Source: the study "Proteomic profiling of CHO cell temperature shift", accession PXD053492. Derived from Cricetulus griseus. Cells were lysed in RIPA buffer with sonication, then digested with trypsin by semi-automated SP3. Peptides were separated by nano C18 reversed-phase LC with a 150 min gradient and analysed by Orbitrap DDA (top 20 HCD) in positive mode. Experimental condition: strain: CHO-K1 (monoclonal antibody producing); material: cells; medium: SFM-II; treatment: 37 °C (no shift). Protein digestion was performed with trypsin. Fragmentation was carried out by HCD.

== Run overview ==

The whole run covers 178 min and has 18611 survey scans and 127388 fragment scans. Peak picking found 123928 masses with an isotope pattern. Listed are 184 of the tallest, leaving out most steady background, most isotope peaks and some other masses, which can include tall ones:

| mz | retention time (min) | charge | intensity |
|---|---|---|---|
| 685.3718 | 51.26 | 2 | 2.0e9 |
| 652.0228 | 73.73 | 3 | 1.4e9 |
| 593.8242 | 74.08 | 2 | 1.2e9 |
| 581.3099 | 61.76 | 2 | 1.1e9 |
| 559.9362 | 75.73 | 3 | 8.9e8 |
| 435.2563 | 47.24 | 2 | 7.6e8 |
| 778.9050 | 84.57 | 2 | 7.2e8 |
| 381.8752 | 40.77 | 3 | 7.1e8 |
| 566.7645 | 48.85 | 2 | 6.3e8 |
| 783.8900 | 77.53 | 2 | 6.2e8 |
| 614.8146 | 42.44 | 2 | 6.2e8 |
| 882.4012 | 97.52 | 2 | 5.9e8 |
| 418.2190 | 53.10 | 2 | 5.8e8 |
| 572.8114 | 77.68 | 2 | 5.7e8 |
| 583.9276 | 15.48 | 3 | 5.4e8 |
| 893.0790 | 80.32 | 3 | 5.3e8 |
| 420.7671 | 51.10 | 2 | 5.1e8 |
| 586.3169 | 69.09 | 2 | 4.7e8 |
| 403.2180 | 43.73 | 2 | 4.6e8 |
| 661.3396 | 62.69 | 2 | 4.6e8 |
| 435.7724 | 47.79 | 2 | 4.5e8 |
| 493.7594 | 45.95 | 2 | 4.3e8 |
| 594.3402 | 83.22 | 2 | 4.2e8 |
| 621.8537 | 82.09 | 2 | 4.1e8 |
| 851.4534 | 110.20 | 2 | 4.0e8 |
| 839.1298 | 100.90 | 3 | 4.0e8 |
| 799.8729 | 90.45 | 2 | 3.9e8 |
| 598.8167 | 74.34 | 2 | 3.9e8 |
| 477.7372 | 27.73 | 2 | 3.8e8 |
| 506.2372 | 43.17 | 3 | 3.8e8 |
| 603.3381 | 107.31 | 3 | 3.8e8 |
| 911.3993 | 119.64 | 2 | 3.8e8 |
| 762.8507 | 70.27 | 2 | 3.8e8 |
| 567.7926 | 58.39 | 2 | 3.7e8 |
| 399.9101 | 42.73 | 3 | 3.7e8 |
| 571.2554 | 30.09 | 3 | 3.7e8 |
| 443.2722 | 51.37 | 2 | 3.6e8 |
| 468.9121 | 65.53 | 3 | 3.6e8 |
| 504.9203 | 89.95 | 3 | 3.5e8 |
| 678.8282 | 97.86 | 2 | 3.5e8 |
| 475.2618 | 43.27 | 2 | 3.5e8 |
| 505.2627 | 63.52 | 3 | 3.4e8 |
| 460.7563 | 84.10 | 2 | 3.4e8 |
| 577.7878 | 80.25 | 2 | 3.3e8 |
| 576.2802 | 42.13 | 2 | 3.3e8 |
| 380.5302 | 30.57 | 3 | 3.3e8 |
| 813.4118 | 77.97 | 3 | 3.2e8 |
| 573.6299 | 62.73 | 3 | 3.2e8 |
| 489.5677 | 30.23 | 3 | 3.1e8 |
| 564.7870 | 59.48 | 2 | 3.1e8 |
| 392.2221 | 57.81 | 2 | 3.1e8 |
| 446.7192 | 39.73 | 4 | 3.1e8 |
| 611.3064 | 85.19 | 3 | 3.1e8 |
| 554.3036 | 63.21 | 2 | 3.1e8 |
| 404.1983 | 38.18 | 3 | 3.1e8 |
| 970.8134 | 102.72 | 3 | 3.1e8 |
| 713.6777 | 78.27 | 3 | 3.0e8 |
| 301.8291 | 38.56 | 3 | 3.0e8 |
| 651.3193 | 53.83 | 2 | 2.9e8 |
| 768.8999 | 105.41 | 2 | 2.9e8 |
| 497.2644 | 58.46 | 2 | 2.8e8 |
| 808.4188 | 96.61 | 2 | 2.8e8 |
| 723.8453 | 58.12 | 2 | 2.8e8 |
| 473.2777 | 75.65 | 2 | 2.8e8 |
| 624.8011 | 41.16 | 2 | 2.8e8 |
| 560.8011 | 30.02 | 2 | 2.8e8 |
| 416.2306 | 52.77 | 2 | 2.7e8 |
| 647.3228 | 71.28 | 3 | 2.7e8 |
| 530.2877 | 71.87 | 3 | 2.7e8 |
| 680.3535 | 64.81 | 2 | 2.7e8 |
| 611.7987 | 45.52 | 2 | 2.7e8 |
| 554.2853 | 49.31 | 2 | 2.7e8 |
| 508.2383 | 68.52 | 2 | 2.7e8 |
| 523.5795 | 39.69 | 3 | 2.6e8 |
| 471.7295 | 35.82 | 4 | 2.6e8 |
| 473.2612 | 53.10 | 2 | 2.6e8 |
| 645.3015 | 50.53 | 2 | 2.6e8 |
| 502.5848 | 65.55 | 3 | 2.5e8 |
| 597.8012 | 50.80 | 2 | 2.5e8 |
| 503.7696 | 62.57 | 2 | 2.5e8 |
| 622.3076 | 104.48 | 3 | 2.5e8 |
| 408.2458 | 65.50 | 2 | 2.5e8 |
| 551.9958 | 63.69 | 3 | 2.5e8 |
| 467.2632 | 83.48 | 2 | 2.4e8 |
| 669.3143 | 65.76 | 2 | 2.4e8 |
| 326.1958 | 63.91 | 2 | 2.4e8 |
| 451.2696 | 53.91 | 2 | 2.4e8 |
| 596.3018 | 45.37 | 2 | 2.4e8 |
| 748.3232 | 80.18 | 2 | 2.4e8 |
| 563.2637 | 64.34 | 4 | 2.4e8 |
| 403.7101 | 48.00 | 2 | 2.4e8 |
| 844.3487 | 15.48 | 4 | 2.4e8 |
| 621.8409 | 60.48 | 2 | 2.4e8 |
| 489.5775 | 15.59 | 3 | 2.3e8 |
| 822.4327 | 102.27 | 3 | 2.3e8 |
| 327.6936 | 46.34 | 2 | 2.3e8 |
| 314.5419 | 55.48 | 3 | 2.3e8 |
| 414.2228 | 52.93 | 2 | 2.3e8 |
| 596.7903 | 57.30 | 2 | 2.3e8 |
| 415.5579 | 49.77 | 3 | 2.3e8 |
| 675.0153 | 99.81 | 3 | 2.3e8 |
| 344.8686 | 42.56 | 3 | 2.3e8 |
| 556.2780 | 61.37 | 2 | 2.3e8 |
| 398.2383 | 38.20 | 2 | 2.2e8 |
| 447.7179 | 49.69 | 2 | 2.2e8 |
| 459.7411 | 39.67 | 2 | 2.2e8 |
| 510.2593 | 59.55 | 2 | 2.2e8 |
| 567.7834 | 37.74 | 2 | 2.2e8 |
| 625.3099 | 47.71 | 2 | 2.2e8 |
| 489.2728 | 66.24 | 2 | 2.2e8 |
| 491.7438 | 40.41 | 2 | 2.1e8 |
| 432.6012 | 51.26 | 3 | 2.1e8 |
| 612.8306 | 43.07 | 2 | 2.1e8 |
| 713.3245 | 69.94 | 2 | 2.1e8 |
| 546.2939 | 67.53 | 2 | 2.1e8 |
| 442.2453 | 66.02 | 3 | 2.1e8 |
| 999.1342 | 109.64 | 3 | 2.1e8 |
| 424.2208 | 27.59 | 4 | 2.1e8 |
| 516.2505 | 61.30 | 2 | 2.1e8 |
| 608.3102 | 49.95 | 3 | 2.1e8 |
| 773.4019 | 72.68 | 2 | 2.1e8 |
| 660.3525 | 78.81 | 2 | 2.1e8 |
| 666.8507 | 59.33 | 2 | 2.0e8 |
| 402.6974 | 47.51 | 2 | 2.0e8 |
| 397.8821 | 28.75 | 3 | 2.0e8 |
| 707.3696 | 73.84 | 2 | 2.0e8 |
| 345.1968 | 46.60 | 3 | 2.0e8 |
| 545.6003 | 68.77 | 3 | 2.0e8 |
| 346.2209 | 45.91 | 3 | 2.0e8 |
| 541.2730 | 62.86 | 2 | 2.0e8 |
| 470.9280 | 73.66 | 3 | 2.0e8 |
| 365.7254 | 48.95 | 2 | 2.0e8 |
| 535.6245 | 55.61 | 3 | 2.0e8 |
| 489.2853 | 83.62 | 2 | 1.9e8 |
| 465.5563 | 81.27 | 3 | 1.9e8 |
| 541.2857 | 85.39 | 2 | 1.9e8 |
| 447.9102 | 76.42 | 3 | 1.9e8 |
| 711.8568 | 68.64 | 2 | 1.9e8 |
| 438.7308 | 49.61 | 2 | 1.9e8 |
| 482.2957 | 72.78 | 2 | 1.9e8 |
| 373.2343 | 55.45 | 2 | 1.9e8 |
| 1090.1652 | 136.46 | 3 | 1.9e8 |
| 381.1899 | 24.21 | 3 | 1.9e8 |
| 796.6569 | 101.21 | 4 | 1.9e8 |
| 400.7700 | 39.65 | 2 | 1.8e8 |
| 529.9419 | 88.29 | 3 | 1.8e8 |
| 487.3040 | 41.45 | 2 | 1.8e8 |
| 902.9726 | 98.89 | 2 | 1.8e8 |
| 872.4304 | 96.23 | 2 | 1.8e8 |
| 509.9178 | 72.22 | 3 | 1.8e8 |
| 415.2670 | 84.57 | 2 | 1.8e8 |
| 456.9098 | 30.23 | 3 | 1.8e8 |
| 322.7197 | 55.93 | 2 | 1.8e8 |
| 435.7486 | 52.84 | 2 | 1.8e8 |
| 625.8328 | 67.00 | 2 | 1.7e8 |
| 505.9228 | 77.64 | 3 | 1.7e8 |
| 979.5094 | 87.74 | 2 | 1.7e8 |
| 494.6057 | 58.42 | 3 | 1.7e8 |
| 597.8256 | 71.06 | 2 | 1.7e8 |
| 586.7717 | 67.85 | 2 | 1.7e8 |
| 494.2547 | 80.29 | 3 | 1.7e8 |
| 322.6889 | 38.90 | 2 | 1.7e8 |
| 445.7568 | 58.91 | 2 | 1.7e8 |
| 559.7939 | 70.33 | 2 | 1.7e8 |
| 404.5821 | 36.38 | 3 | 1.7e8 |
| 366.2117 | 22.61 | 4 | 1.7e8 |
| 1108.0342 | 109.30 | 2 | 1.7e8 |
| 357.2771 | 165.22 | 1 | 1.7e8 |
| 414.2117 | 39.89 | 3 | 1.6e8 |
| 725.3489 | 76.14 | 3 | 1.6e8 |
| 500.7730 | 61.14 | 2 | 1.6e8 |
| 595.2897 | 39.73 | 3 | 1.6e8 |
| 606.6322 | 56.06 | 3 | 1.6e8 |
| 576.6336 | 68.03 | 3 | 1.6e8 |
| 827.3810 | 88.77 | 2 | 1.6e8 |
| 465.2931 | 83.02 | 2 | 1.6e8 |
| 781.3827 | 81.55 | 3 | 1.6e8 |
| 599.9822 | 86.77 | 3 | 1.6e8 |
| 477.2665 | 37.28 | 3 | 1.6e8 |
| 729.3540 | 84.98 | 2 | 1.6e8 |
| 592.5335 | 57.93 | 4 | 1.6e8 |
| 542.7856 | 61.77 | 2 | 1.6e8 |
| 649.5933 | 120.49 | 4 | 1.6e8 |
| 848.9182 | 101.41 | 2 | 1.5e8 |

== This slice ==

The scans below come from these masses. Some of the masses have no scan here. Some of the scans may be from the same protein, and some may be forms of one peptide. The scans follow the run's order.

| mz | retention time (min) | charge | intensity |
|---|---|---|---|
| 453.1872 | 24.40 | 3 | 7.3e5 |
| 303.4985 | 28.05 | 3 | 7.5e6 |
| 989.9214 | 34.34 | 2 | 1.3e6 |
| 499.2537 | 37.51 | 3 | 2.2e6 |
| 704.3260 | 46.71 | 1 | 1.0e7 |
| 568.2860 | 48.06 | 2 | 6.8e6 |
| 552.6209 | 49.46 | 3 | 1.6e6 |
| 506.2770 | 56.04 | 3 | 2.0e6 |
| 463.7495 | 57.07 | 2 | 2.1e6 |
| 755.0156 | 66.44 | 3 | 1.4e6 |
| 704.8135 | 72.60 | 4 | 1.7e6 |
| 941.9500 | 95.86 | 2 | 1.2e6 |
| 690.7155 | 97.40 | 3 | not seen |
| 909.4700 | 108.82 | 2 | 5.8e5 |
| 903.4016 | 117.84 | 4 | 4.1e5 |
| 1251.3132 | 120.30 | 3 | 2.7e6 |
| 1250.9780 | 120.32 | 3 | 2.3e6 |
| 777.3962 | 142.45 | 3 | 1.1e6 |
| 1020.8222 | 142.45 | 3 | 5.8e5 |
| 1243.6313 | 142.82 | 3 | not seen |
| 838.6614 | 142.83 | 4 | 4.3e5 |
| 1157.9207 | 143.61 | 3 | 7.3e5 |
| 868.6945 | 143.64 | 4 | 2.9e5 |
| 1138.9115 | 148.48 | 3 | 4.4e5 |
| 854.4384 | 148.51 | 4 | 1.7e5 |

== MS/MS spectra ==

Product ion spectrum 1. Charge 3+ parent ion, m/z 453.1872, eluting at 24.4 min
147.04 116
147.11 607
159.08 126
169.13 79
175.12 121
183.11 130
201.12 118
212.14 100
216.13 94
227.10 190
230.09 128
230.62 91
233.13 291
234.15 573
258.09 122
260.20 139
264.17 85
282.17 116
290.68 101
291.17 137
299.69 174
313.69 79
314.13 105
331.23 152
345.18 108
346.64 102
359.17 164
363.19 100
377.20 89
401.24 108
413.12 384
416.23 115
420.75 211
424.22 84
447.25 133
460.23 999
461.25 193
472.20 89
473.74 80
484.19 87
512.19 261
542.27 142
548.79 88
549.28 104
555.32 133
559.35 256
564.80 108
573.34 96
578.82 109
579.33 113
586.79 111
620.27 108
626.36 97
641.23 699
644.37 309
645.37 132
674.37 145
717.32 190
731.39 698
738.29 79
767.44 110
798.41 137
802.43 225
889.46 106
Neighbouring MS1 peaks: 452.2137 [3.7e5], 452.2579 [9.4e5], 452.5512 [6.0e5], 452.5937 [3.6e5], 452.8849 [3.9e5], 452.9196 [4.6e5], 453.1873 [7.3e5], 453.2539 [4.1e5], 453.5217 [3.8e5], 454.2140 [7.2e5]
Fragment assignments: y1 = 147.11 | y2 = 234.15 | y3 = 363.19 | y4 = 460.23 | y4^2+ = 230.62 | y5 = 620.27 | y6 = 717.32 | y6^2+ = 359.17 | b3 = 413.12 | b4 = 512.19 | b5 = 641.23 | b6 = 738.29 | y2-18 = 216.13 | y3-18 = 345.18 | a4 = 484.19 | int PES = 314.13
Likeliest peptide: DC(+57.02)HVEPC(+57.02)PESK
Conf.: 0.99
Protein: ERO1-like protein beta isoform X1 (Ero1b, A0A8C2N4H7)

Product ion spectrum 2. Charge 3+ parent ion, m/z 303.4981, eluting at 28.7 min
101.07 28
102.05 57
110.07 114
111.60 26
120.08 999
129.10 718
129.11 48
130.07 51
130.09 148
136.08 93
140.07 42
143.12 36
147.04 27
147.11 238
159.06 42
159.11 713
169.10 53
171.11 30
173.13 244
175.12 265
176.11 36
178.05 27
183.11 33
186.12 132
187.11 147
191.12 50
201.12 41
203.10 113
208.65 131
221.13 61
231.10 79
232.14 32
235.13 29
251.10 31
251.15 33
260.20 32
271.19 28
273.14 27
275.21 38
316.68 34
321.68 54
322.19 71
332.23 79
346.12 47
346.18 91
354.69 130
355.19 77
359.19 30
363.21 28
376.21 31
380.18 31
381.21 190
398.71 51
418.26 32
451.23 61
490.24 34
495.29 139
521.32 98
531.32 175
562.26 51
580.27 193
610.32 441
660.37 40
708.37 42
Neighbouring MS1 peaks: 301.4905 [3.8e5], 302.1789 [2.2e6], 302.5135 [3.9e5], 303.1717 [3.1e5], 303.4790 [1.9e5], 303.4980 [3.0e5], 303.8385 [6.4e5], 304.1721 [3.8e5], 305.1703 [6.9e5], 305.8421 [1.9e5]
Fragment assignments: y1 = 175.12 | y2 = 322.19 | y3 = 451.23 | y4 = 580.27 | y5 = 708.37 | y5^2+ = 354.69 | b2 = 201.12 | y4-18 = 562.26 | y5-17^2+ = 346.18 | b2-18 = 183.11 | a2 = 173.13 | immonium E = 102.05 | immonium F = 120.08 | immonium R = 129.11
Likeliest peptide: SLKEEFR
Conf.: 0.98
Protein: ERO1-like protein beta isoform X1 (Ero1b, A0A8C2N4H7)

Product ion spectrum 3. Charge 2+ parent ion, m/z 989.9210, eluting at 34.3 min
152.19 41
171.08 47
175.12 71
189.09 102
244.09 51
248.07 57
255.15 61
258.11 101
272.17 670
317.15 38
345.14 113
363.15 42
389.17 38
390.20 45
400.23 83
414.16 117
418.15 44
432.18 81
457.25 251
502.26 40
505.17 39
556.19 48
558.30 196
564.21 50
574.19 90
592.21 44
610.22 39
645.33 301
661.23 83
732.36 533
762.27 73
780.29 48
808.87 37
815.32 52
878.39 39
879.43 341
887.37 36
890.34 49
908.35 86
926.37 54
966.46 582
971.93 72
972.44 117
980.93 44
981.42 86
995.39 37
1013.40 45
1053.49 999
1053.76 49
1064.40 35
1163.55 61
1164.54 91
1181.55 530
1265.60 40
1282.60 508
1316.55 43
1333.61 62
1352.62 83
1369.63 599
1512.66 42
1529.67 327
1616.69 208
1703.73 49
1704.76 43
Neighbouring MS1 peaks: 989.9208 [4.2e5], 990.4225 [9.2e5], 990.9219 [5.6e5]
Fragment assignments: y1 = 175.12 | y2 = 272.17 | y3 = 400.23 | y4 = 457.25 | y5 = 558.30 | y6 = 645.33 | y7 = 732.36 | y8 = 879.43 | y9 = 966.46 | y10 = 1053.49 | y11 = 1181.55 | y12 = 1282.60 | y13 = 1369.63 | y14 = 1529.67 | y15 = 1616.69 | y15^2+ = 808.87 | y16 = 1703.73 | b2 = 189.09 | b4 = 363.15 | b6 = 610.22 | b9 = 926.37 | b10 = 1013.40 | y2-17 = 255.15 | y11-18 = 1163.55 | y11-17 = 1164.54 | y12-17 = 1265.60 | y13-17 = 1352.62 | y14-17 = 1512.66 | y17-17^2+ = 887.37 | b2-18 = 171.08 | b3-18 = 258.11 | b4-18 = 345.14 | b5-18 = 432.18 | b6-18 = 592.21 | b8-18 = 780.29 | b9-18 = 908.35 | b10-18 = 995.39 | p-18^2+ = 980.93 | p-17^2+ = 981.42 | int SC(+57.02) = 248.07 | int STQ = 317.15
Likeliest peptide: TSSSSC(+57.02)STQSSFSSTGQPR
Conf.: 0.99
Protein: Rho guanine nucleotide exchange factor 6-like protein (H671_xg19914, A0A061HYN6)

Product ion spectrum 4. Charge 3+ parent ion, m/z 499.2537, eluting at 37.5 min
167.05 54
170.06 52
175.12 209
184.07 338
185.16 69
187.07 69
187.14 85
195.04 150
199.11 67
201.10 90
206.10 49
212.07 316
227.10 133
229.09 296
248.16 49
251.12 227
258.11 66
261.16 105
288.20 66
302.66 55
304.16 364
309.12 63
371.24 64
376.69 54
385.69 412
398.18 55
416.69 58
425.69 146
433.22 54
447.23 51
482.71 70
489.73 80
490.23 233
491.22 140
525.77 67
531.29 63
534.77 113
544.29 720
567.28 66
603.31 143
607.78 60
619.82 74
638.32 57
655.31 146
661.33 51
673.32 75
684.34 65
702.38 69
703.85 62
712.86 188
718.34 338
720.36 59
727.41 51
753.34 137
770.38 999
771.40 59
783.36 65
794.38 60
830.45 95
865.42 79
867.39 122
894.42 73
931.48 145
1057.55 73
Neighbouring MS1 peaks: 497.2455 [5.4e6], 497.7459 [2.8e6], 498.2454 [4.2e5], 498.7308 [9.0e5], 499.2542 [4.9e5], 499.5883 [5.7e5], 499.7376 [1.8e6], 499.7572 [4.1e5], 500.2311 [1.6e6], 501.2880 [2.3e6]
Fragment assignments: y1 = 175.12 | y2 = 304.16 | y4 = 490.23 | y5 = 603.31 | y6 = 702.38 | y7 = 830.45 | y8 = 931.48 | y9^2+ = 534.77 | y11^2+ = 619.82 | y12^2+ = 684.34 | y13^2+ = 712.86 | b3 = 258.11 | b8 = 794.38 | b9^2+ = 447.23 | b13^2+ = 661.33 | y9-18^2+ = 525.77 | y13-18^2+ = 703.85
Likeliest peptide: AGEVAHTQVLADER
Conf.: 0.99
Protein: Semaphorin-3B (Sema3b, G3H8C9)
Apparently also in the isolation window: MNDAFGDTK (2+, m/z 499.71): y2 = 248.16 | y5 = 567.28 | y6 = 638.32 | y7 = 753.34 | y8 = 867.39

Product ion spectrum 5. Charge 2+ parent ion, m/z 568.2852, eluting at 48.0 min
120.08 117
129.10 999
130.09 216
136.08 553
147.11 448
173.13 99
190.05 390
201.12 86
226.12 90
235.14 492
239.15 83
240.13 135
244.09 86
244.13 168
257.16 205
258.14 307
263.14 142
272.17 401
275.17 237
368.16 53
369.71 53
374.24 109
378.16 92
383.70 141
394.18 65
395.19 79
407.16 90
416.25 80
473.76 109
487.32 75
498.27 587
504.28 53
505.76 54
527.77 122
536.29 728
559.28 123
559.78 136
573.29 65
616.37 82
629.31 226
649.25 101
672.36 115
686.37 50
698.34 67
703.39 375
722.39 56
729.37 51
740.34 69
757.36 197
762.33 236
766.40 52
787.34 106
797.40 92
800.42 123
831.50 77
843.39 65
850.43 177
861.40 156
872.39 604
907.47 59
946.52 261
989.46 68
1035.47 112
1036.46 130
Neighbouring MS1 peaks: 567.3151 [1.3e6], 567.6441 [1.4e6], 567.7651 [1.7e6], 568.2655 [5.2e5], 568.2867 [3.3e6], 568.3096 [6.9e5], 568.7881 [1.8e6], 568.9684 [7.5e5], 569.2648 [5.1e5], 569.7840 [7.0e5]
Fragment assignments: y1 = 147.11 | y2 = 275.17 | y3 = 374.24 | y4 = 487.32 | y5 = 616.37 | y6 = 703.39 | y7 = 831.50 | y7^2+ = 416.25 | y8 = 946.52 | y8^2+ = 473.76 | b1 = 190.05 | b5 = 649.25 | b6 = 762.33 | b7 = 861.40 | b8 = 989.46 | y1-18 = 129.10 | y1-17 = 130.09 | y2-18 = 257.16 | y2-17 = 258.14 | y6-17 = 686.37 | b6-64 = 698.34 | b7-64 = 797.40 | b7-18 = 843.39 | p-64^2+ = 536.29 | p-18^2+ = 559.28 | p-18^2+ isotope = 559.78
Likeliest peptide: (+42.01)-M(+15.99)DKSELVQK
Conf.: 0.99
Protein: 14-3-3 protein beta/alpha (Ywhab, A0A8C2MRH7)

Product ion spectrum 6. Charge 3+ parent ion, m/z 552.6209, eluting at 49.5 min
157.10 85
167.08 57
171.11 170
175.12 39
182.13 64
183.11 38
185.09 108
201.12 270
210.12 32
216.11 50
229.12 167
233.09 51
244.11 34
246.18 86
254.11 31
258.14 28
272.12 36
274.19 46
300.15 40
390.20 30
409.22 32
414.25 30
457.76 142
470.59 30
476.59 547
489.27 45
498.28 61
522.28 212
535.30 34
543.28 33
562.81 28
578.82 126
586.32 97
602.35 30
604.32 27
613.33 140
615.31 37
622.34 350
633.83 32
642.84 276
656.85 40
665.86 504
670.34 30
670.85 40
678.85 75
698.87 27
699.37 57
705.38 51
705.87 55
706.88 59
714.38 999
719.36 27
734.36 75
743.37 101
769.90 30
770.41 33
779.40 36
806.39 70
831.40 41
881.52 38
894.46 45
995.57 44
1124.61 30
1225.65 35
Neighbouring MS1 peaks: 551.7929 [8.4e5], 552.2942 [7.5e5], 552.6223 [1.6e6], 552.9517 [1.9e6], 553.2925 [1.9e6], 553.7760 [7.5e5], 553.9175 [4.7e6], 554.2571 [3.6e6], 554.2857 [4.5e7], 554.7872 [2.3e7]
Fragment assignments: y2 = 246.18 | y8 = 881.52 | y9 = 995.57 | y9^2+ = 498.28 | y10 = 1124.61 | y10^2+ = 562.81 | y11 = 1225.65 | y11^2+ = 613.33 | y12^2+ = 678.85 | y13^2+ = 743.37 | b2 = 171.11 | b3 = 300.15 | y11-18^2+ = 604.32 | y12-17^2+ = 670.34 | y13-18^2+ = 734.36 | y12-17^2+ isotope = 670.85
Likeliest peptide: AVEMTENGSHQLIVK
Conf.: 0.90
Protein: Rho guanine nucleotide exchange factor 6-like protein (H671_xg19914, A0A061HYN6)

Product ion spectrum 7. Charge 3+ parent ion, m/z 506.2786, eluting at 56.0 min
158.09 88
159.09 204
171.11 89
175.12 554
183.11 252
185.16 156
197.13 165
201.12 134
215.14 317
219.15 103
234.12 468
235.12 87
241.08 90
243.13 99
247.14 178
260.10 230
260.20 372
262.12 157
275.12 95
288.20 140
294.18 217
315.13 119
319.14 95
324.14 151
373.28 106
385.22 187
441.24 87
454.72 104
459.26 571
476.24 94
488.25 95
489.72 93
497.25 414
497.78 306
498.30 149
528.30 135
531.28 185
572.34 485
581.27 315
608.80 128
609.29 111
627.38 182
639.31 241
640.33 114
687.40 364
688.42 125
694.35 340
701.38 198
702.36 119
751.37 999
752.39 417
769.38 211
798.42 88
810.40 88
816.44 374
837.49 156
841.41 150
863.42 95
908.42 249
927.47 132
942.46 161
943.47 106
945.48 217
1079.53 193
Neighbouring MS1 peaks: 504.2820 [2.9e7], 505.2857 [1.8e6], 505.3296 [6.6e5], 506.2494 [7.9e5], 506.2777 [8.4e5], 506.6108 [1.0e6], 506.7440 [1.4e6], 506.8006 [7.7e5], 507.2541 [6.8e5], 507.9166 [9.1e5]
Fragment assignments: y2 = 260.20 | y3 = 373.28 | y6 = 687.40 | y7 = 816.44 | y8 = 945.48 | b5 = 459.26 | b6 = 572.34 | b7 = 701.38 | y8-18 = 927.47 | b5-18 = 441.24 | int DAQ = 315.13
Likeliest peptide: KSTAALEEDAQILK
Conf.: 0.90
Protein: Rho guanine nucleotide exchange factor 6-like protein (H671_xg19914, A0A061HYN6)
Apparently also in the isolation window: NFGLYNER (2+, m/z 506.74): y1 = 175.12 | b2 = 262.12 | b3 = 319.14 | y4 = 581.27 | y5 = 694.35 | y6 = 751.37

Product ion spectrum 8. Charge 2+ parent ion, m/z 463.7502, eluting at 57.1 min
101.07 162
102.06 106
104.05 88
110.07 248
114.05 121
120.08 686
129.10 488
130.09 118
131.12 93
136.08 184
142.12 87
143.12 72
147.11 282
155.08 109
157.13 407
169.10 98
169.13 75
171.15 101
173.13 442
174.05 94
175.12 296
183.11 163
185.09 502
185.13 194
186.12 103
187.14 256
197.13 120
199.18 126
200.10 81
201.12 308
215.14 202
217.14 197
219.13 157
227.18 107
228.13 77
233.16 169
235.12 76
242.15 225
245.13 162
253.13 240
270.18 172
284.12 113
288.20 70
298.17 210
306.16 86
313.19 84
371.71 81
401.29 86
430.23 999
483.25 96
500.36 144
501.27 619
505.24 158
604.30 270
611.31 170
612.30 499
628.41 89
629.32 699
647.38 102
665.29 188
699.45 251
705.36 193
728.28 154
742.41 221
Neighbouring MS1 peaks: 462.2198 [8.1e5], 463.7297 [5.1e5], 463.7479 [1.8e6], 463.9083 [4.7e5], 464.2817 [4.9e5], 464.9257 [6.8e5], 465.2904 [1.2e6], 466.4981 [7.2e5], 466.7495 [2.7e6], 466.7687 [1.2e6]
Fragment assignments: y1 = 147.11 | y4 = 430.23 | y5 = 501.27 | y6 = 629.32 | y7 = 742.41 | y7^2+ = 371.71 | b1 = 114.05 | b2 = 185.09 | b3 = 298.17 | y1-18 = 129.10 | y1-17 = 130.09 | y5-18 = 483.25 | y6-17 = 612.30 | y6-18^2+ = 306.16 | a3 = 270.18 | int PGE = 284.12 | int ALQ = 313.19 | immonium Q = 101.07 | immonium E = 102.06
Likeliest peptide: (+42.01)-AALQAPGEK
Conf.: 0.99
Protein: UbiA prenyltransferase domain-containing protein 1 (Ubiad1, G3IEF0)

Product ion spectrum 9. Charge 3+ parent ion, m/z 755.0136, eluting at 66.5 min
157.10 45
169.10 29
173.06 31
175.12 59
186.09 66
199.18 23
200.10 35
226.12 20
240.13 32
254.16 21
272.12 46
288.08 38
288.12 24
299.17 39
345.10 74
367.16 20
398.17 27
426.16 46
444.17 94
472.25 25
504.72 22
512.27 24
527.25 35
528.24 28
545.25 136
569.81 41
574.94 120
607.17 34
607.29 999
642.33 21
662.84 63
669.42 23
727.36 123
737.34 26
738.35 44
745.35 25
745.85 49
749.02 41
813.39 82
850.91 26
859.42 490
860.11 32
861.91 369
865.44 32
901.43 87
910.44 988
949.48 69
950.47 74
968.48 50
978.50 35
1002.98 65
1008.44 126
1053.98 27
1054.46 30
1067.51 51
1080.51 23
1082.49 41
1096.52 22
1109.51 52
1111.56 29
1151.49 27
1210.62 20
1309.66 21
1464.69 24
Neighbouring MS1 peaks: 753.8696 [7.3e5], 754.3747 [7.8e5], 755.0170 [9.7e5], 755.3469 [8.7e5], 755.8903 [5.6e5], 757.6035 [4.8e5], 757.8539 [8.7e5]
Fragment assignments: y1 = 175.12 | y5 = 669.42 | y9^2+ = 569.81 | y10^2+ = 662.84 | y11^2+ = 727.36 | y13^2+ = 813.39 | y14^2+ = 861.91 | y15^2+ = 910.44 | y18^2+ = 1053.98 | y19^2+ = 1082.49 | b2 = 157.10 | b3 = 272.12 | b5 = 444.17 | y8-18^2+ = 512.27 | y15-18^2+ = 901.43 | b5-18 = 426.16 | p-18^3+ = 749.02 | int DGD = 288.08 | int GDGD = 345.10 | int GDPP = 367.16
Likeliest peptide: VGDGDPPGDEWPEQDRLPQR
Conf.: 0.99
Protein: UbiA prenyltransferase domain-containing protein 1 (Ubiad1, G3IEF0)

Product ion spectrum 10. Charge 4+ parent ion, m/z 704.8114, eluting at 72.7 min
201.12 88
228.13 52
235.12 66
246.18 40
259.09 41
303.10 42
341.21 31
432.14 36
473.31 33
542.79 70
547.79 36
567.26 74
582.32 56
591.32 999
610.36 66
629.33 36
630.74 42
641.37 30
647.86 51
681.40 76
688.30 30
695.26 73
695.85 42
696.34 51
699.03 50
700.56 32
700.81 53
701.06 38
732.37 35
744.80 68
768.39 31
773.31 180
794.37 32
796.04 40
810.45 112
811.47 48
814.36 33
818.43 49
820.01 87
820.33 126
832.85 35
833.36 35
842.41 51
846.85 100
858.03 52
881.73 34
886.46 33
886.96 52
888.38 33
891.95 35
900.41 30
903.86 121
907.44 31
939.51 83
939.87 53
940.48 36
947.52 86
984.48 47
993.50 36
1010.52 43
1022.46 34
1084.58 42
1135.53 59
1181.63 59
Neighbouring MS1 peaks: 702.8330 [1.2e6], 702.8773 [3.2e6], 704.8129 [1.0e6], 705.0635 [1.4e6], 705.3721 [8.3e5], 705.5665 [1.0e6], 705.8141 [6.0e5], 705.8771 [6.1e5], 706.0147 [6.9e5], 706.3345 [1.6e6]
Fragment assignments: y2 = 246.18 | y4 = 473.31 | y5 = 610.36 | y6 = 681.40 | y6^2+ = 341.21 | y7 = 810.45 | y9 = 1010.52 | y22^3+ = 881.73 | b2 = 303.10 | b3 = 432.14 | b6 = 888.38 | b9^2+ = 630.74 | b10^2+ = 695.26 | b11^2+ = 744.80 | b12^2+ = 773.31 | b13^2+ = 846.85 | b14^2+ = 903.86 | b20^3+ = 820.01 | y9-17 = 993.50 | p-17^4+ = 700.56 | p-17^4+ isotope = 700.81 | p-17^4+ 2nd isotope = 701.06
Likeliest peptide: (+42.01)-MEEYHRPC(+57.02)DEVGFNAEEAHNIVK
Conf.: 0.99
Protein: Dynein light chain Tctex-type 3 (Dynlt3, G3HY85)

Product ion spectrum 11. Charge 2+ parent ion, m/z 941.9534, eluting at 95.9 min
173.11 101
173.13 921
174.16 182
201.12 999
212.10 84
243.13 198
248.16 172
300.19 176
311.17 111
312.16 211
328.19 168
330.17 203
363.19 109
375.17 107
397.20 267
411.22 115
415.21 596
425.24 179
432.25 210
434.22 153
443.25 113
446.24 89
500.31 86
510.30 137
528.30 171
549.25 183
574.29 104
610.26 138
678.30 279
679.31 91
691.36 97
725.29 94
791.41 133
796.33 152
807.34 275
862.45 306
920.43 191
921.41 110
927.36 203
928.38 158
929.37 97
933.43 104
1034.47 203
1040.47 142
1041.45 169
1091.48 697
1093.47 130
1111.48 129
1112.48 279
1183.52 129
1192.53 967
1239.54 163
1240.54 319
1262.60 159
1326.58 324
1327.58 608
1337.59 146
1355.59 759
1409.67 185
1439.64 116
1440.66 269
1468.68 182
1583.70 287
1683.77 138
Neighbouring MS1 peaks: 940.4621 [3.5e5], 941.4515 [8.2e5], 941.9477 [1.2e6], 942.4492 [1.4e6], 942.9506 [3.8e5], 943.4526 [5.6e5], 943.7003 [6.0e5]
Fragment assignments: y2 = 248.16 | y3 = 363.19 | y4 = 434.22 | y5 = 549.25 | y6 = 678.30 | y7 = 807.34 | y8 = 920.43 | y9 = 1034.47 | y10 = 1091.48 | y11 = 1192.53 | y12 = 1355.59 | y13 = 1468.68 | y14 = 1583.70 | b2 = 201.12 | b3 = 300.19 | b4 = 415.21 | b5 = 528.30 | b6 = 691.36 | y12-18 = 1337.59 | b4-18 = 397.20 | b5-18 = 510.30 | a2 = 173.13 | a5 = 500.31 | p-17^2+ = 933.43 | int LE = 243.13 | int IVD = 328.19
Likeliest peptide: SIVDLYTGNLEEDADTK
Conf.: 0.90
Protein: ERO1-like protein beta isoform X1 (Ero1b, A0A8C2N4H7)

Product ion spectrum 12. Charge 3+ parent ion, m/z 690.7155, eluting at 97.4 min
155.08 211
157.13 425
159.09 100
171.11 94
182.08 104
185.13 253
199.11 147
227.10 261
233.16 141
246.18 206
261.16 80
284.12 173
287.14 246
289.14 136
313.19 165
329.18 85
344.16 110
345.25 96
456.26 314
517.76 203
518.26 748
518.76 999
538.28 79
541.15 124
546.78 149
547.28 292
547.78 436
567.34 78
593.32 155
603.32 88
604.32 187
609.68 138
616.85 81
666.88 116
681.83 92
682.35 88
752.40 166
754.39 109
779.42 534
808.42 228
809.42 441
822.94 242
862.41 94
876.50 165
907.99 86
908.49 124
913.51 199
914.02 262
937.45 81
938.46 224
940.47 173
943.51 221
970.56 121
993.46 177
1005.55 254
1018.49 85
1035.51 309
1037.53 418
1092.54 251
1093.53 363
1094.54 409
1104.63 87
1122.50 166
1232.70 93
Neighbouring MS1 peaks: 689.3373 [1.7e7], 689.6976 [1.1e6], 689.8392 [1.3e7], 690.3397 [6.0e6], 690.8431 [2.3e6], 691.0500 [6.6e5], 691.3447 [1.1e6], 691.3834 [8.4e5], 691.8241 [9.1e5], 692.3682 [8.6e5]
Fragment assignments: y4 = 456.26 | y5 = 593.32 | y8 = 876.50 | y9 = 1005.55 | y10 = 1104.63 | y11 = 1232.70 | y11^2+ = 616.85 | y14^2+ = 779.42 | y15^2+ = 822.94 | y17^2+ = 907.99 | y18^2+ = 943.51 | b2 = 185.13 | b4 = 313.19 | a2 = 157.13 | int AGLS = 329.18 | y17^2+ isotope = 908.49
Likeliest peptide: ALAGLSPEVQVEGLLHPSPR
Conf.: 0.99
Protein: Single-strand selective monofunctional uracil DNA glycosylase-like protein (H671_2g5986, A0A061IL30)

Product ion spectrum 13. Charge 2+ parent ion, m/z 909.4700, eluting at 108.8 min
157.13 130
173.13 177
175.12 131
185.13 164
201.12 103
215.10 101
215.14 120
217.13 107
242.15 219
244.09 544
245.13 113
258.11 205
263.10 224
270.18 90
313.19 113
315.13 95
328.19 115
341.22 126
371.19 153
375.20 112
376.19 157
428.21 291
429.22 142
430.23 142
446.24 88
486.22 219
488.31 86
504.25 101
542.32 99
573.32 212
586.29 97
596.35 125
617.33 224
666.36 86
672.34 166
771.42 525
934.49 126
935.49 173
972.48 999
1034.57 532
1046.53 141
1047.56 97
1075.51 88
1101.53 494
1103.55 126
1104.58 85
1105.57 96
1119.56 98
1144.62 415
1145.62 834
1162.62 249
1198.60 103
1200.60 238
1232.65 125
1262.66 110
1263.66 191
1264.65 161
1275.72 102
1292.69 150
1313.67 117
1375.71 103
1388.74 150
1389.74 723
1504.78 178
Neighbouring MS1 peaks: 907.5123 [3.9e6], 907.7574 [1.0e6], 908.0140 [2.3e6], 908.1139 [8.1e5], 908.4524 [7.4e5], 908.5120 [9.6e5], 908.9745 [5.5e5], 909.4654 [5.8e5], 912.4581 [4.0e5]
Fragment assignments: y1 = 175.12 | y11 = 972.48 | y12 = 1101.53 | y14 = 1313.67 | b2 = 263.10 | b3 = 376.19 | b4 = 504.25 | b5 = 617.33 | b12 = 1200.60 | y10-18^2+ = 429.22 | int QLV = 341.22
Likeliest peptide: DFLQLVEPGGSGGANSLR picked at isotope +1
Conf.: 0.85
Next best: another sequence or form, 0.15
Protein: Semaphorin-3B (Sema3b, G3H8C9)

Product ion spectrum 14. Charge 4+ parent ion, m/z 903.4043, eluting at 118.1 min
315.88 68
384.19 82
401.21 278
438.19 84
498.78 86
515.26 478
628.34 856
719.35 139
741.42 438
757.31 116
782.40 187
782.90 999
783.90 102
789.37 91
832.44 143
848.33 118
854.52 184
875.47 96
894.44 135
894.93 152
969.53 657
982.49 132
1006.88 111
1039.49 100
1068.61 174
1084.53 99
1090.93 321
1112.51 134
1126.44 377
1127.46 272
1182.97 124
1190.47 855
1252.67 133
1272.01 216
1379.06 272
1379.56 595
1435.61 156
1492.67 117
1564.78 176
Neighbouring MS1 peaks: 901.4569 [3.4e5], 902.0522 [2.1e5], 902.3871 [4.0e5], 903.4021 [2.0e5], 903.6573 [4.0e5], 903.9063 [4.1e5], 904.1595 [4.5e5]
Fragment assignments: y3 = 401.21 | y4 = 515.26 | y5 = 628.34 | y6 = 741.42 | y7 = 854.52 | y8 = 969.53 | y9 = 1068.61 | b16^2+ = 1006.88 | b18^2+ = 1090.93 | b19^2+ = 1126.44 | b20^2+ = 1190.47 | b21^2+ = 1272.01 | b21^3+ = 848.33 | b23^2+ = 1379.06 | b24^2+ = 1435.61 | y3-17 = 384.19 | y25-18^2+ = 1492.67 | b23^2+ isotope = 1379.56
Likeliest peptide: YDDSQDHFC(+57.02)ELDDERSPAAQYVDLLLNPER
Conf.: 0.90
Protein: ERO1-like protein beta isoform X1 (Ero1b, A0A8C2N4H7)

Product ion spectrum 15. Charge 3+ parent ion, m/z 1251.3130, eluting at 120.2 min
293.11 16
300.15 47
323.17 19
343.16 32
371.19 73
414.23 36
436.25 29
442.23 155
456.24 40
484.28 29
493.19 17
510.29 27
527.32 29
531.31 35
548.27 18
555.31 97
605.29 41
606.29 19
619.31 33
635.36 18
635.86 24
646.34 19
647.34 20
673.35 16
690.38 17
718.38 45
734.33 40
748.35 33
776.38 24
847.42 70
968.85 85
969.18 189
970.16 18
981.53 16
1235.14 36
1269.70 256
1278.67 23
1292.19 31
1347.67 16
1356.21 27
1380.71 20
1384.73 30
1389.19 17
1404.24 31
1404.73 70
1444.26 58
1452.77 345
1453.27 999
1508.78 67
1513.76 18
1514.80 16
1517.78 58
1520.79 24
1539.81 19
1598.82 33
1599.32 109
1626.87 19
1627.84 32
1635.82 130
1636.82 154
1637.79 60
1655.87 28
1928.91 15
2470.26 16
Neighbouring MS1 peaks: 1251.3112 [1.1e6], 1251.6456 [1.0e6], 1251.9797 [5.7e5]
Fragment assignments: y5 = 531.31 | y6 = 646.34 | y12 = 1269.70 | y12^2+ = 635.36 | y13 = 1384.73 | y14 = 1513.76 | y15 = 1626.87 | y23 = 2470.26 | y24^2+ = 1292.19 | y25^2+ = 1356.21 | y26^2+ = 1404.73 | y27^2+ = 1453.27 | y28^2+ = 1517.78 | y29^2+ = 1599.32 | y30^2+ = 1655.87 | b3 = 300.15 | b4 = 371.19 | b5 = 442.23 | b6 = 555.31 | b7 = 718.38 | b8 = 847.42 | y8-17^2+ = 414.23 | y25-17^2+ = 1347.67 | y27-18^2+ = 1444.26 | y28-18^2+ = 1508.78 | a6 = 527.32 | a7 = 690.38 | int YE = 293.11 | int PPQ = 323.17 | int PPQI = 436.25
Likeliest peptide: AEVAAIYEPPQIGTQN(+0.98)SLELLEDPKAEVVDEIAAK
Conf.: 0.45
Next best: AEVAAIYEPPQIGTQ(+0.98)NSLELLEDPKAEVVDEIAAK, 0.20; AEVAAIYEPPQ(+0.98)IGTQNSLELLEDPKAEVVDEIAAK, 0.15; another sequence or form, 0.20
Protein: Nuclear protein localization protein 4 homolog (Nploc4, A0A8C2LCJ9), if the peptide is right

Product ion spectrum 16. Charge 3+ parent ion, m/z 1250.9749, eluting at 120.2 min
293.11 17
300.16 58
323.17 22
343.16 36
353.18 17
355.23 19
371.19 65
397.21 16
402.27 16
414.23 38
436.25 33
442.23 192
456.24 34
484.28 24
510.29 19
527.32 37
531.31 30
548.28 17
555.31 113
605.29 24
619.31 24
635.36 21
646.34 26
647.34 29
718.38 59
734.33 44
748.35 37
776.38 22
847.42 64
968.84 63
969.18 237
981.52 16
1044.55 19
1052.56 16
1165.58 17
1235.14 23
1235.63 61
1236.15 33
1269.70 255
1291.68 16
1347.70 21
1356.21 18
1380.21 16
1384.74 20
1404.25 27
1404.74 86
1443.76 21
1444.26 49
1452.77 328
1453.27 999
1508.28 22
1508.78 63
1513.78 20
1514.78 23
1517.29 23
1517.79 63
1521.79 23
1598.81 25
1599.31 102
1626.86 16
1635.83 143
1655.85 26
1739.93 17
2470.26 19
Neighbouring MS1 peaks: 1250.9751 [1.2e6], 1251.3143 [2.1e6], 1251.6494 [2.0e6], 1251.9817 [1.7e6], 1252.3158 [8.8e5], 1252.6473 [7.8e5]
Fragment assignments: y4 = 402.27 | y5 = 531.31 | y6 = 646.34 | y10 = 1044.55 | y12 = 1269.70 | y12^2+ = 635.36 | y13 = 1384.74 | y14 = 1513.78 | y15 = 1626.86 | y16 = 1739.93 | y23^2+ = 1235.14 | y24^2+ = 1291.68 | y26^2+ = 1404.25 | y27^2+ = 1452.77 | y28^2+ = 1517.29 | y29^2+ = 1598.81 | b3 = 300.16 | b4 = 371.19 | b5 = 442.23 | b6 = 555.31 | b7 = 718.38 | b8 = 847.42 | y8-17^2+ = 414.23 | y27-18^2+ = 1443.76 | y27-17^2+ = 1444.26 | y28-18^2+ = 1508.28 | y28-17^2+ = 1508.78 | b4-18 = 353.18 | a6 = 527.32 | int YE = 293.11 | int PPQ = 323.17 | int VAAI = 355.23 | int PPQI = 436.25 | y26^2+ isotope = 1404.74 | y27^2+ isotope = 1453.27 | y14 isotope = 1514.78 | y28^2+ isotope = 1517.79
Likeliest peptide: AEVAAIYEPPQIGTQNSLELLEDPKAEVVDEIAAK
Conf.: 0.99
Protein: Nuclear protein localization protein 4 homolog (Nploc4, A0A8C2LCJ9)

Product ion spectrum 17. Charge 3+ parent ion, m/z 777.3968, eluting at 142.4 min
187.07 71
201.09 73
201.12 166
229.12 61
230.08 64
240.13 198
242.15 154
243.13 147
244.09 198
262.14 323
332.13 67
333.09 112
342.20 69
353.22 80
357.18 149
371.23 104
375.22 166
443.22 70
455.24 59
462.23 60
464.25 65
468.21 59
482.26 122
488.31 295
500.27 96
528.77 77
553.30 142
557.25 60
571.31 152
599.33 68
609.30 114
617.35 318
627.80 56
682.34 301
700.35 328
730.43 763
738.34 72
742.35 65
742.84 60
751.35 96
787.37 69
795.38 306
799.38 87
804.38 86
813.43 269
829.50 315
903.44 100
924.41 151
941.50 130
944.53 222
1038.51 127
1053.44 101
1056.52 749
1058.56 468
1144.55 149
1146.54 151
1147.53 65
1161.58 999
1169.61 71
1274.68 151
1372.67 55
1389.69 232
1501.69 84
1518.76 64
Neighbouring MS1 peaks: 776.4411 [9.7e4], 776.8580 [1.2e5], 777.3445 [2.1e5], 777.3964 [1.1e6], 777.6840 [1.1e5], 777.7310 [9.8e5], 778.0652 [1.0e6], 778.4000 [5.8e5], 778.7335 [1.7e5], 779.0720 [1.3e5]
Fragment assignments: y2 = 262.14 | y3 = 375.22 | y4 = 488.31 | y5 = 617.35 | y6 = 730.43 | y7 = 829.50 | y8 = 944.53 | y9 = 1058.56 | y10 = 1161.58 | y11 = 1274.68 | y12 = 1389.69 | b3 = 371.23 | b4 = 500.27 | b5 = 571.31 | b6 = 700.35 | b7 = 813.43 | b8 = 941.50 | b9 = 1056.52 | b9^2+ = 528.77 | b10 = 1169.61 | b13 = 1501.69 | b13^2+ = 751.35 | y8-17^2+ = 464.25 | y10-17 = 1144.55 | y12-17 = 1372.67 | b2-18 = 240.13 | b3-18 = 353.22 | b4-18 = 482.26 | b5-18 = 553.30 | b6-18 = 682.34 | b9-18 = 1038.51 | b11-18^2+ = 627.80 | b13-18^2+ = 742.35 | b13-17^2+ = 742.84 | int EA = 201.09 | int DI-28 = 201.12 | int DI = 229.12 | int ND = 230.08 | int LQ = 242.15 | int IE = 243.13 | int QD = 244.09 | int DIC = 332.13 | int CND = 333.09 | int VLE = 342.20 | int LQD = 357.18
Likeliest peptide: EKIEAELQDICNDVLELLDK
Conf.: 0.99
Protein: 14-3-3 protein beta/alpha (Ywhab, A0A8C2MRH7)

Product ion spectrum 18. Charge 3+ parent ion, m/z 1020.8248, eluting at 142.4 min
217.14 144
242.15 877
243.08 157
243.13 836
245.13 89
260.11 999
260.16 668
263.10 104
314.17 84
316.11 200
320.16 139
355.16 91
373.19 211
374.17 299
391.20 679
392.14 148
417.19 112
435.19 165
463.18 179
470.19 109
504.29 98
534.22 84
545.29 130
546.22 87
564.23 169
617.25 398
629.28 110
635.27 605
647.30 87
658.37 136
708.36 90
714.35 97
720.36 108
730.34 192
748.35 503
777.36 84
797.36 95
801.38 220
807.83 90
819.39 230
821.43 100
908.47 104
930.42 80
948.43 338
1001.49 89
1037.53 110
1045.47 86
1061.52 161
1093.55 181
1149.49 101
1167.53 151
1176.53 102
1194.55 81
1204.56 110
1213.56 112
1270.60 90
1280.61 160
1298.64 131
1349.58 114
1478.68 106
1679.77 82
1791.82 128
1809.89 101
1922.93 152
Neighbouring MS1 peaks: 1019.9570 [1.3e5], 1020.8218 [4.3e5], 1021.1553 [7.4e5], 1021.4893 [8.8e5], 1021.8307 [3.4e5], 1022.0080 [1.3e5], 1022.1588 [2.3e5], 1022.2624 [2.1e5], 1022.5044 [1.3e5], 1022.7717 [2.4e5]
Fragment assignments: y2 = 260.16 | y3 = 391.20 | y4 = 504.29 | y12^2+ = 714.35 | b3 = 320.16 | b4 = 435.19 | b5 = 564.23 | b6 = 635.27 | b7 = 748.35 | b8 = 819.39 | b9 = 948.43 | b10 = 1061.52 | b11 = 1176.53 | y2-18 = 242.15 | y2-17 = 243.13 | y3-18 = 373.19 | y3-17 = 374.17 | b5-18 = 546.22 | b6-18 = 617.25 | b7-18 = 730.34 | b8-18 = 801.38 | b9-18 = 930.42 | int IM-28 = 217.14 | int IM = 245.13 | int MQ = 260.11 | int FD = 263.10 | int EAI = 314.17 | int DEA = 316.11 | int FDE = 392.14 | int AFDE = 463.18
Likeliest peptide: TAFDEAIAELDTLNEESYKDSTLIMQL
Conf.: 0.99
Protein: 14-3-3 protein beta/alpha (Ywhab, A0A8C2MRH7)

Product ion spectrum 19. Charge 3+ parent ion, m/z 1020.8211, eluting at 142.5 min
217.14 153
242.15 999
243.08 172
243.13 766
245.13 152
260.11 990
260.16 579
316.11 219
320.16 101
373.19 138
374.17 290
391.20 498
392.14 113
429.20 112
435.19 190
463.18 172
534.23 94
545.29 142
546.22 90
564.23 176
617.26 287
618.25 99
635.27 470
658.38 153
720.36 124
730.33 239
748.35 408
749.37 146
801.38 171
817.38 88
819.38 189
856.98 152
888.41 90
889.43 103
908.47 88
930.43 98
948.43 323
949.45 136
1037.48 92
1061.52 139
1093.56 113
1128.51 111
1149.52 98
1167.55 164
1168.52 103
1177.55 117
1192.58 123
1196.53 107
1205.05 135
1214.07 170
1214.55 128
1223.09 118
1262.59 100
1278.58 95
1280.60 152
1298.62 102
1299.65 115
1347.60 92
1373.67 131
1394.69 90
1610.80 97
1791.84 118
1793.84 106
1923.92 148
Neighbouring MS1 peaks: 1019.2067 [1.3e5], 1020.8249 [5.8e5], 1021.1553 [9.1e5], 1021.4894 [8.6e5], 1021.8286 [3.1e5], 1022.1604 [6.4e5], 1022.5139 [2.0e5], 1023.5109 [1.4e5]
Same precursor as scan 18 and at about the same time. Shared peaks include that scan's b5, b6, b7, b8, b9, b10, y2 and y3.
Fragment assignments: y2 = 260.16 | y3 = 391.20 | b3 = 320.16 | b4 = 435.19 | b5 = 564.23 | b6 = 635.27 | b7 = 748.35 | b8 = 819.38 | b9 = 948.43 | b10 = 1061.52 | b20^2+ = 1128.51 | y2-18 = 242.15 | y2-17 = 243.13 | y3-18 = 373.19 | y3-17 = 374.17 | b5-18 = 546.22 | b6-18 = 617.26 | b7-18 = 730.33 | b8-18 = 801.38 | b9-18 = 930.43 | a7 = 720.36 | int IM-28 = 217.14 | int IM = 245.13 | int MQ = 260.11 | int DEA = 316.11 | int FDE = 392.14 | int DEAI = 429.20 | int AFDE = 463.18
Likeliest peptide: TAFDEAIAELDTLNEESYKDSTLIMQL
Conf.: 0.90
Protein: 14-3-3 protein beta/alpha (Ywhab, A0A8C2MRH7)

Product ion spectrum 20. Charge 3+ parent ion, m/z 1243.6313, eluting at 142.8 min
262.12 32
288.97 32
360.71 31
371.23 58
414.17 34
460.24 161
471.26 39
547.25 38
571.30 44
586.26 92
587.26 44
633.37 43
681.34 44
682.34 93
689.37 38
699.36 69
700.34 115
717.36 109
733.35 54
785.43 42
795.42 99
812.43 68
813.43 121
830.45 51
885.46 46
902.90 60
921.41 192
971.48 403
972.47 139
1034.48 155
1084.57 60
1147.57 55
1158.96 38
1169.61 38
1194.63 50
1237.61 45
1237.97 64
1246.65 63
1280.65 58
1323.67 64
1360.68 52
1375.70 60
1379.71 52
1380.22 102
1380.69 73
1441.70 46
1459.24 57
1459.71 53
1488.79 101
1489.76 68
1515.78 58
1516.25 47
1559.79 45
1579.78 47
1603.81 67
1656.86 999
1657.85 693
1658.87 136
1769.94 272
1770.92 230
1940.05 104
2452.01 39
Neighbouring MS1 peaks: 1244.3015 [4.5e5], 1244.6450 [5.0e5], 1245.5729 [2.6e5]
Compared with scan 17, the neutral mass is about 1398.70 Da heavier. Shared peaks include that scan's b3, b5, b6, b7 and b10.
Fragment assignments: y4 = 460.24 | y9 = 971.48 | y10 = 1084.57 | y13 = 1488.79 | y14 = 1603.81 | y22^2+ = 1280.65 | y27^2+ = 1579.78 | b3 = 371.23 | b5 = 571.30 | b6 = 700.34 | b7 = 813.43 | b10 = 1169.61 | b23^2+ = 1379.71 | b6-18 = 682.34 | b7-18 = 795.42 | p-18^3+ = 1237.61 | p-17^3+ = 1237.97 | b23^2+ isotope = 1380.22
Likeliest peptide: EKIEAELQDIC(+57.02)NDVLELLDKYLIPNATQPESK
Conf.: 0.90
Protein: 14-3-3 protein beta/alpha (Ywhab, A0A8C2MRH7)

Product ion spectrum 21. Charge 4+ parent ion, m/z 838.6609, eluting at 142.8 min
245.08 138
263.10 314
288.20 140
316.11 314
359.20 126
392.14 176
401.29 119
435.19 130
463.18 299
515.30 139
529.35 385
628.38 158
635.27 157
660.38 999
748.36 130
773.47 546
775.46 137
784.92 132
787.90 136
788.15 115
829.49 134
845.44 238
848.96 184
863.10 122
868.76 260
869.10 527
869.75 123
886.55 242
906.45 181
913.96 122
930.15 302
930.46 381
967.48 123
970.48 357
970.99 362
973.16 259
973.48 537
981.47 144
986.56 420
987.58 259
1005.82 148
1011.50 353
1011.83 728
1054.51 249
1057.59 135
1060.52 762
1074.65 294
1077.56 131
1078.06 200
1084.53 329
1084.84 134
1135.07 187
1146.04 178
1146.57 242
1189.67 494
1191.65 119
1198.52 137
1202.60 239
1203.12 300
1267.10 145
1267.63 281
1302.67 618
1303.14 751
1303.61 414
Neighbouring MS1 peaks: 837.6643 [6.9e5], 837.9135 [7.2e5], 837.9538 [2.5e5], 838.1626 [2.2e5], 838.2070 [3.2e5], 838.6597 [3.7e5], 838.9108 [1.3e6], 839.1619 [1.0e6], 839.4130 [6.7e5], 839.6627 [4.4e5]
Against scan 18, the neutral mass is about 291.16 Da heavier. Shared peaks include scan 18's b4, b6 and b7.
Fragment assignments: y2 = 288.20 | y3 = 401.29 | y4 = 529.35 | y5 = 660.38 | y6 = 773.47 | y7 = 886.55 | y9 = 1074.65 | y10 = 1189.67 | y14^2+ = 848.96 | y16^2+ = 970.48 | y18^2+ = 1077.56 | y20^2+ = 1202.60 | y21^2+ = 1267.10 | y22^2+ = 1302.67 | y22^3+ = 868.76 | y23^3+ = 906.45 | y24^3+ = 930.15 | y25^3+ = 973.16 | y26^3+ = 1011.50 | y27^3+ = 1060.52 | b4 = 435.19 | b6 = 635.27 | b7 = 748.36 | b11 = 1198.52 | y9-17 = 1057.59 | int DE = 245.08 | int FD = 263.10 | int DEA = 316.11 | int FDE = 392.14 | int AFDE = 463.18 | y22^3+ isotope = 869.10 | y25^3+ isotope = 973.48 | y26^3+ isotope = 1011.83 | y18^2+ isotope = 1078.06
Likeliest peptide: TAFDEAIAELDTLNEESYKDSTLIMQLLR plus a sodium ion in place of a proton (+21.982 Da), site not determined
Conf.: 0.90
Protein: 14-3-3 protein beta/alpha (Ywhab, A0A8C2MRH7)

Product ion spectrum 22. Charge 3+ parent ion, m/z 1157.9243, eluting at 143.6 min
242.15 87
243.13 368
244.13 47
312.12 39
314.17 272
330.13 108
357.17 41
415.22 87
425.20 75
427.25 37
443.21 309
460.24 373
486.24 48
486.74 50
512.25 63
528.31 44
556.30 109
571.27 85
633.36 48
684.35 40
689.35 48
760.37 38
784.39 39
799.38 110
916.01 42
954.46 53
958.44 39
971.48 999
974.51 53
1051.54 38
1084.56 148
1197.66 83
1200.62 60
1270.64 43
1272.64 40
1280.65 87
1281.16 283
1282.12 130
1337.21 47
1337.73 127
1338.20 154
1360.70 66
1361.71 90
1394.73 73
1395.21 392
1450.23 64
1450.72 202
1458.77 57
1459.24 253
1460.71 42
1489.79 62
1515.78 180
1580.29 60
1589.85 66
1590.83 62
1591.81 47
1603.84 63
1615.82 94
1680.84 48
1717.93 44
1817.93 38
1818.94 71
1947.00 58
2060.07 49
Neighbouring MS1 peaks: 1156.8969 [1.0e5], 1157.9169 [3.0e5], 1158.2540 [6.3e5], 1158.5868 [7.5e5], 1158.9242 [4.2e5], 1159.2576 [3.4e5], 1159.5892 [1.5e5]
Compared with scan 20, this peptide measures about 257.12 Da lighter. The peaks in common include that scan's y4, y9, y10, y14 and y22^2+. Shifted by that mass: scan 20's b5 to 314.17 (b3 here), b6 to 443.21 (b4 here), b7 to 556.30 (b5 here).
Fragment assignments: y4 = 460.24 | y6 = 689.35 | y7 = 760.37 | y9 = 971.48 | y9^2+ = 486.24 | y10 = 1084.56 | y11 = 1197.66 | y12 = 1360.70 | y14 = 1603.84 | y21^2+ = 1200.62 | y22^2+ = 1280.65 | y23^2+ = 1337.21 | y24^2+ = 1394.73 | b2 = 243.13 | b3 = 314.17 | b4 = 443.21 | b5 = 556.30 | b6 = 684.35 | b7 = 799.38 | y5-17 = 571.27 | y9-17 = 954.46 | y25-17^2+ = 1450.23 | b4-18 = 425.20 | a4 = 415.22 | int LQ = 242.15 | int EAE-18 = 312.12 | int EAE = 330.13 | int LQD = 357.17 | int PNATQ = 512.25 | y9^2+ isotope = 486.74 | y12 isotope = 1361.71 | y25-17^2+ isotope = 1450.72
Likeliest peptide: IEAELQDIC(+57.02)NDVLELLDKYLIPNATQPESK
Conf.: 0.99
Protein: 14-3-3 protein beta/alpha (Ywhab, A0A8C2MRH7)

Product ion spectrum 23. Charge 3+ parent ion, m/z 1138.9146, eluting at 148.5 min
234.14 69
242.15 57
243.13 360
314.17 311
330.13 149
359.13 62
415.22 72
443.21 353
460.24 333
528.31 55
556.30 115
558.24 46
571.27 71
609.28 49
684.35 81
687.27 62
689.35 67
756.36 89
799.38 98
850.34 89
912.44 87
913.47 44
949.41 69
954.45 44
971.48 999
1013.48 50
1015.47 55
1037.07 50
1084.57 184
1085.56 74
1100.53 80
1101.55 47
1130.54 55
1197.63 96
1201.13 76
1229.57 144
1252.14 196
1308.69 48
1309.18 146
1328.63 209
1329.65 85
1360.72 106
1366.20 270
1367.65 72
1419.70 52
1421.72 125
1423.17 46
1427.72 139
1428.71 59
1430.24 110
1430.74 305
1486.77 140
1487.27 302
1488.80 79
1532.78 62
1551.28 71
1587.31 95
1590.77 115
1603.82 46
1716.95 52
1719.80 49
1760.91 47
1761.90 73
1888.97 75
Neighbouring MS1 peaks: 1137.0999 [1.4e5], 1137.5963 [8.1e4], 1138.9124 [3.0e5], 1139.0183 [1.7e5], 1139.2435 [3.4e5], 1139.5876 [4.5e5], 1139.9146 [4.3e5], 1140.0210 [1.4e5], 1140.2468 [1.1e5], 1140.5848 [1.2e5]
Against scan 22, this peptide measures about 57.03 Da lighter. Recurring here: that scan's b7, y4, y6, y9, y10, y11, y12 and y14. Moved by the same mass, divided by the ion's charge: that scan's y22^2+ to 1252.14, y23^2+ to 1308.69, y24^2+ to 1366.20.
Fragment assignments: y2 = 234.14 | y4 = 460.24 | y6 = 689.35 | y9 = 971.48 | y10 = 1084.57 | y11 = 1197.63 | y12 = 1360.72 | y13 = 1488.80 | y14 = 1603.82 | y22^2+ = 1252.14 | y23^2+ = 1308.69 | y24^2+ = 1366.20 | y25^2+ = 1430.24 | y26^2+ = 1486.77 | y27^2+ = 1551.28 | b2 = 243.13 | b3 = 314.17 | b4 = 443.21 | b5 = 556.30 | b6 = 684.35 | b7 = 799.38 | b9 = 1015.47 | y5-17 = 571.27 | y9-17 = 954.45 | y25-17^2+ = 1421.72 | b19-18^2+ = 1100.53 | a4 = 415.22 | int LQ = 242.15 | int EAE = 330.13 | y23^2+ isotope = 1309.18 | y25^2+ isotope = 1430.74 | y26^2+ isotope = 1487.27
Likeliest peptide: IEAELQDICNDVLELLDKYLIPNATQPESK
Conf.: 0.99
Protein: 14-3-3 protein beta/alpha (Ywhab, A0A8C2MRH7)

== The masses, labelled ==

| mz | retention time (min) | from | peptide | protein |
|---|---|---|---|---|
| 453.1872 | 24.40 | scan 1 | DC(+57.02)HVEPC(+57.02)PESK | Ero1b |
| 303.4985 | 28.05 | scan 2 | SLKEEFR | Ero1b |
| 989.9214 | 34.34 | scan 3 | TSSSSC(+57.02)STQSSFSSTGQPR | Rho guanine nucleotide exchange factor 6-like protein (A0A061HYN6) |
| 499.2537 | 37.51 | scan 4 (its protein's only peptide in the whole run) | AGEVAHTQVLADER | Sema3b (rests on one peptide) |
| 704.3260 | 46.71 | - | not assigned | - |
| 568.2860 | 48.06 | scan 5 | (+42.01)-M(+15.99)DKSELVQK | Ywhab |
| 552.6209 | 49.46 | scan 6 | AVEMTENGSHQLIVK | Rho guanine nucleotide exchange factor 6-like protein (A0A061HYN6) |
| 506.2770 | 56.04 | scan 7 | KSTAALEEDAQILK | Rho guanine nucleotide exchange factor 6-like protein (A0A061HYN6) |
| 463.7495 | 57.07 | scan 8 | (+42.01)-AALQAPGEK | Ubiad1 |
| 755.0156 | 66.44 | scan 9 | VGDGDPPGDEWPEQDRLPQR | Ubiad1 |
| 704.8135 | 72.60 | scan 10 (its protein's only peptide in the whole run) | (+42.01)-MEEYHRPC(+57.02)DEVGFNAEEAHNIVK | Dynlt3 (rests on one peptide) |
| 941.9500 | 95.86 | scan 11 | SIVDLYTGNLEEDADTK | Ero1b |
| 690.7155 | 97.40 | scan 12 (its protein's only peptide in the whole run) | ALAGLSPEVQVEGLLHPSPR | Single-strand selective monofunctional uracil DNA glycosylase-like protein (A0A061IL30) (rests on one peptide) |
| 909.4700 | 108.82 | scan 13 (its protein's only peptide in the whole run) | DFLQLVEPGGSGGANSLR picked at isotope +1 | Sema3b (rests on one peptide) |
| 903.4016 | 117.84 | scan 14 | YDDSQDHFC(+57.02)ELDDERSPAAQYVDLLLNPER | Ero1b |
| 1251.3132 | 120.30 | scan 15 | AEVAAIYEPPQIGTQN(+0.98)SLELLEDPKAEVVDEIAAK (only a guess) | Nploc4, if the peptide is right |
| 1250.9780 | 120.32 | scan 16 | AEVAAIYEPPQIGTQNSLELLEDPKAEVVDEIAAK | Nploc4 |
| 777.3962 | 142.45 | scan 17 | EKIEAELQDICNDVLELLDK | Ywhab |
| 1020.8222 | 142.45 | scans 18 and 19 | TAFDEAIAELDTLNEESYKDSTLIMQL | Ywhab |
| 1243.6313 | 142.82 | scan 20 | EKIEAELQDIC(+57.02)NDVLELLDKYLIPNATQPESK | Ywhab |
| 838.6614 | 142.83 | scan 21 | TAFDEAIAELDTLNEESYKDSTLIMQLLR, carrying a sodium ion in place of a proton (+21.982 Da) at an undetermined site | Ywhab |
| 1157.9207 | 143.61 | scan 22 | IEAELQDIC(+57.02)NDVLELLDKYLIPNATQPESK | Ywhab |
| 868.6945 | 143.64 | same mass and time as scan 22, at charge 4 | IEAELQDIC(+57.02)NDVLELLDKYLIPNATQPESK | Ywhab |
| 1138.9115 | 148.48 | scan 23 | IEAELQDICNDVLELLDKYLIPNATQPESK | Ywhab |
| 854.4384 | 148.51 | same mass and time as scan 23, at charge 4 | IEAELQDICNDVLELLDKYLIPNATQPESK | Ywhab |

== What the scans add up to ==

- Scans 1, 2, 11 and 14: 4 peptides of ERO1-like protein beta isoform X1 (Ero1b, A0A8C2N4H7). These scans cover residues 94-104, 157-186, 324-340 and 372-378 of its 467 residues.
- Scans 3, 6 and 7: 3 peptides of Rho guanine nucleotide exchange factor 6-like protein (H671_xg19914, A0A061HYN6). These scans cover residues 175-189, 582-600 and 671-684 of its 795 residues.
- Scans 4 and 13: 2 peptides of Semaphorin-3B (Sema3b, G3H8C9). These scans cover residues 608-621 and 691-708 of its 749 residues.
- Scans 5, 17, 18, 19, 20, 21, 22 and 23: 6 peptides of 14-3-3 protein beta/alpha (Ywhab, A0A8C2MRH7). These scans cover residues 3-11, 86-117 and 196-224 of its 246 residues.
- Scans 8 and 9: 2 peptides of UbiA prenyltransferase domain-containing protein 1 (Ubiad1, G3IEF0). These scans cover residues 2-10 and 21-40 of its 338 residues.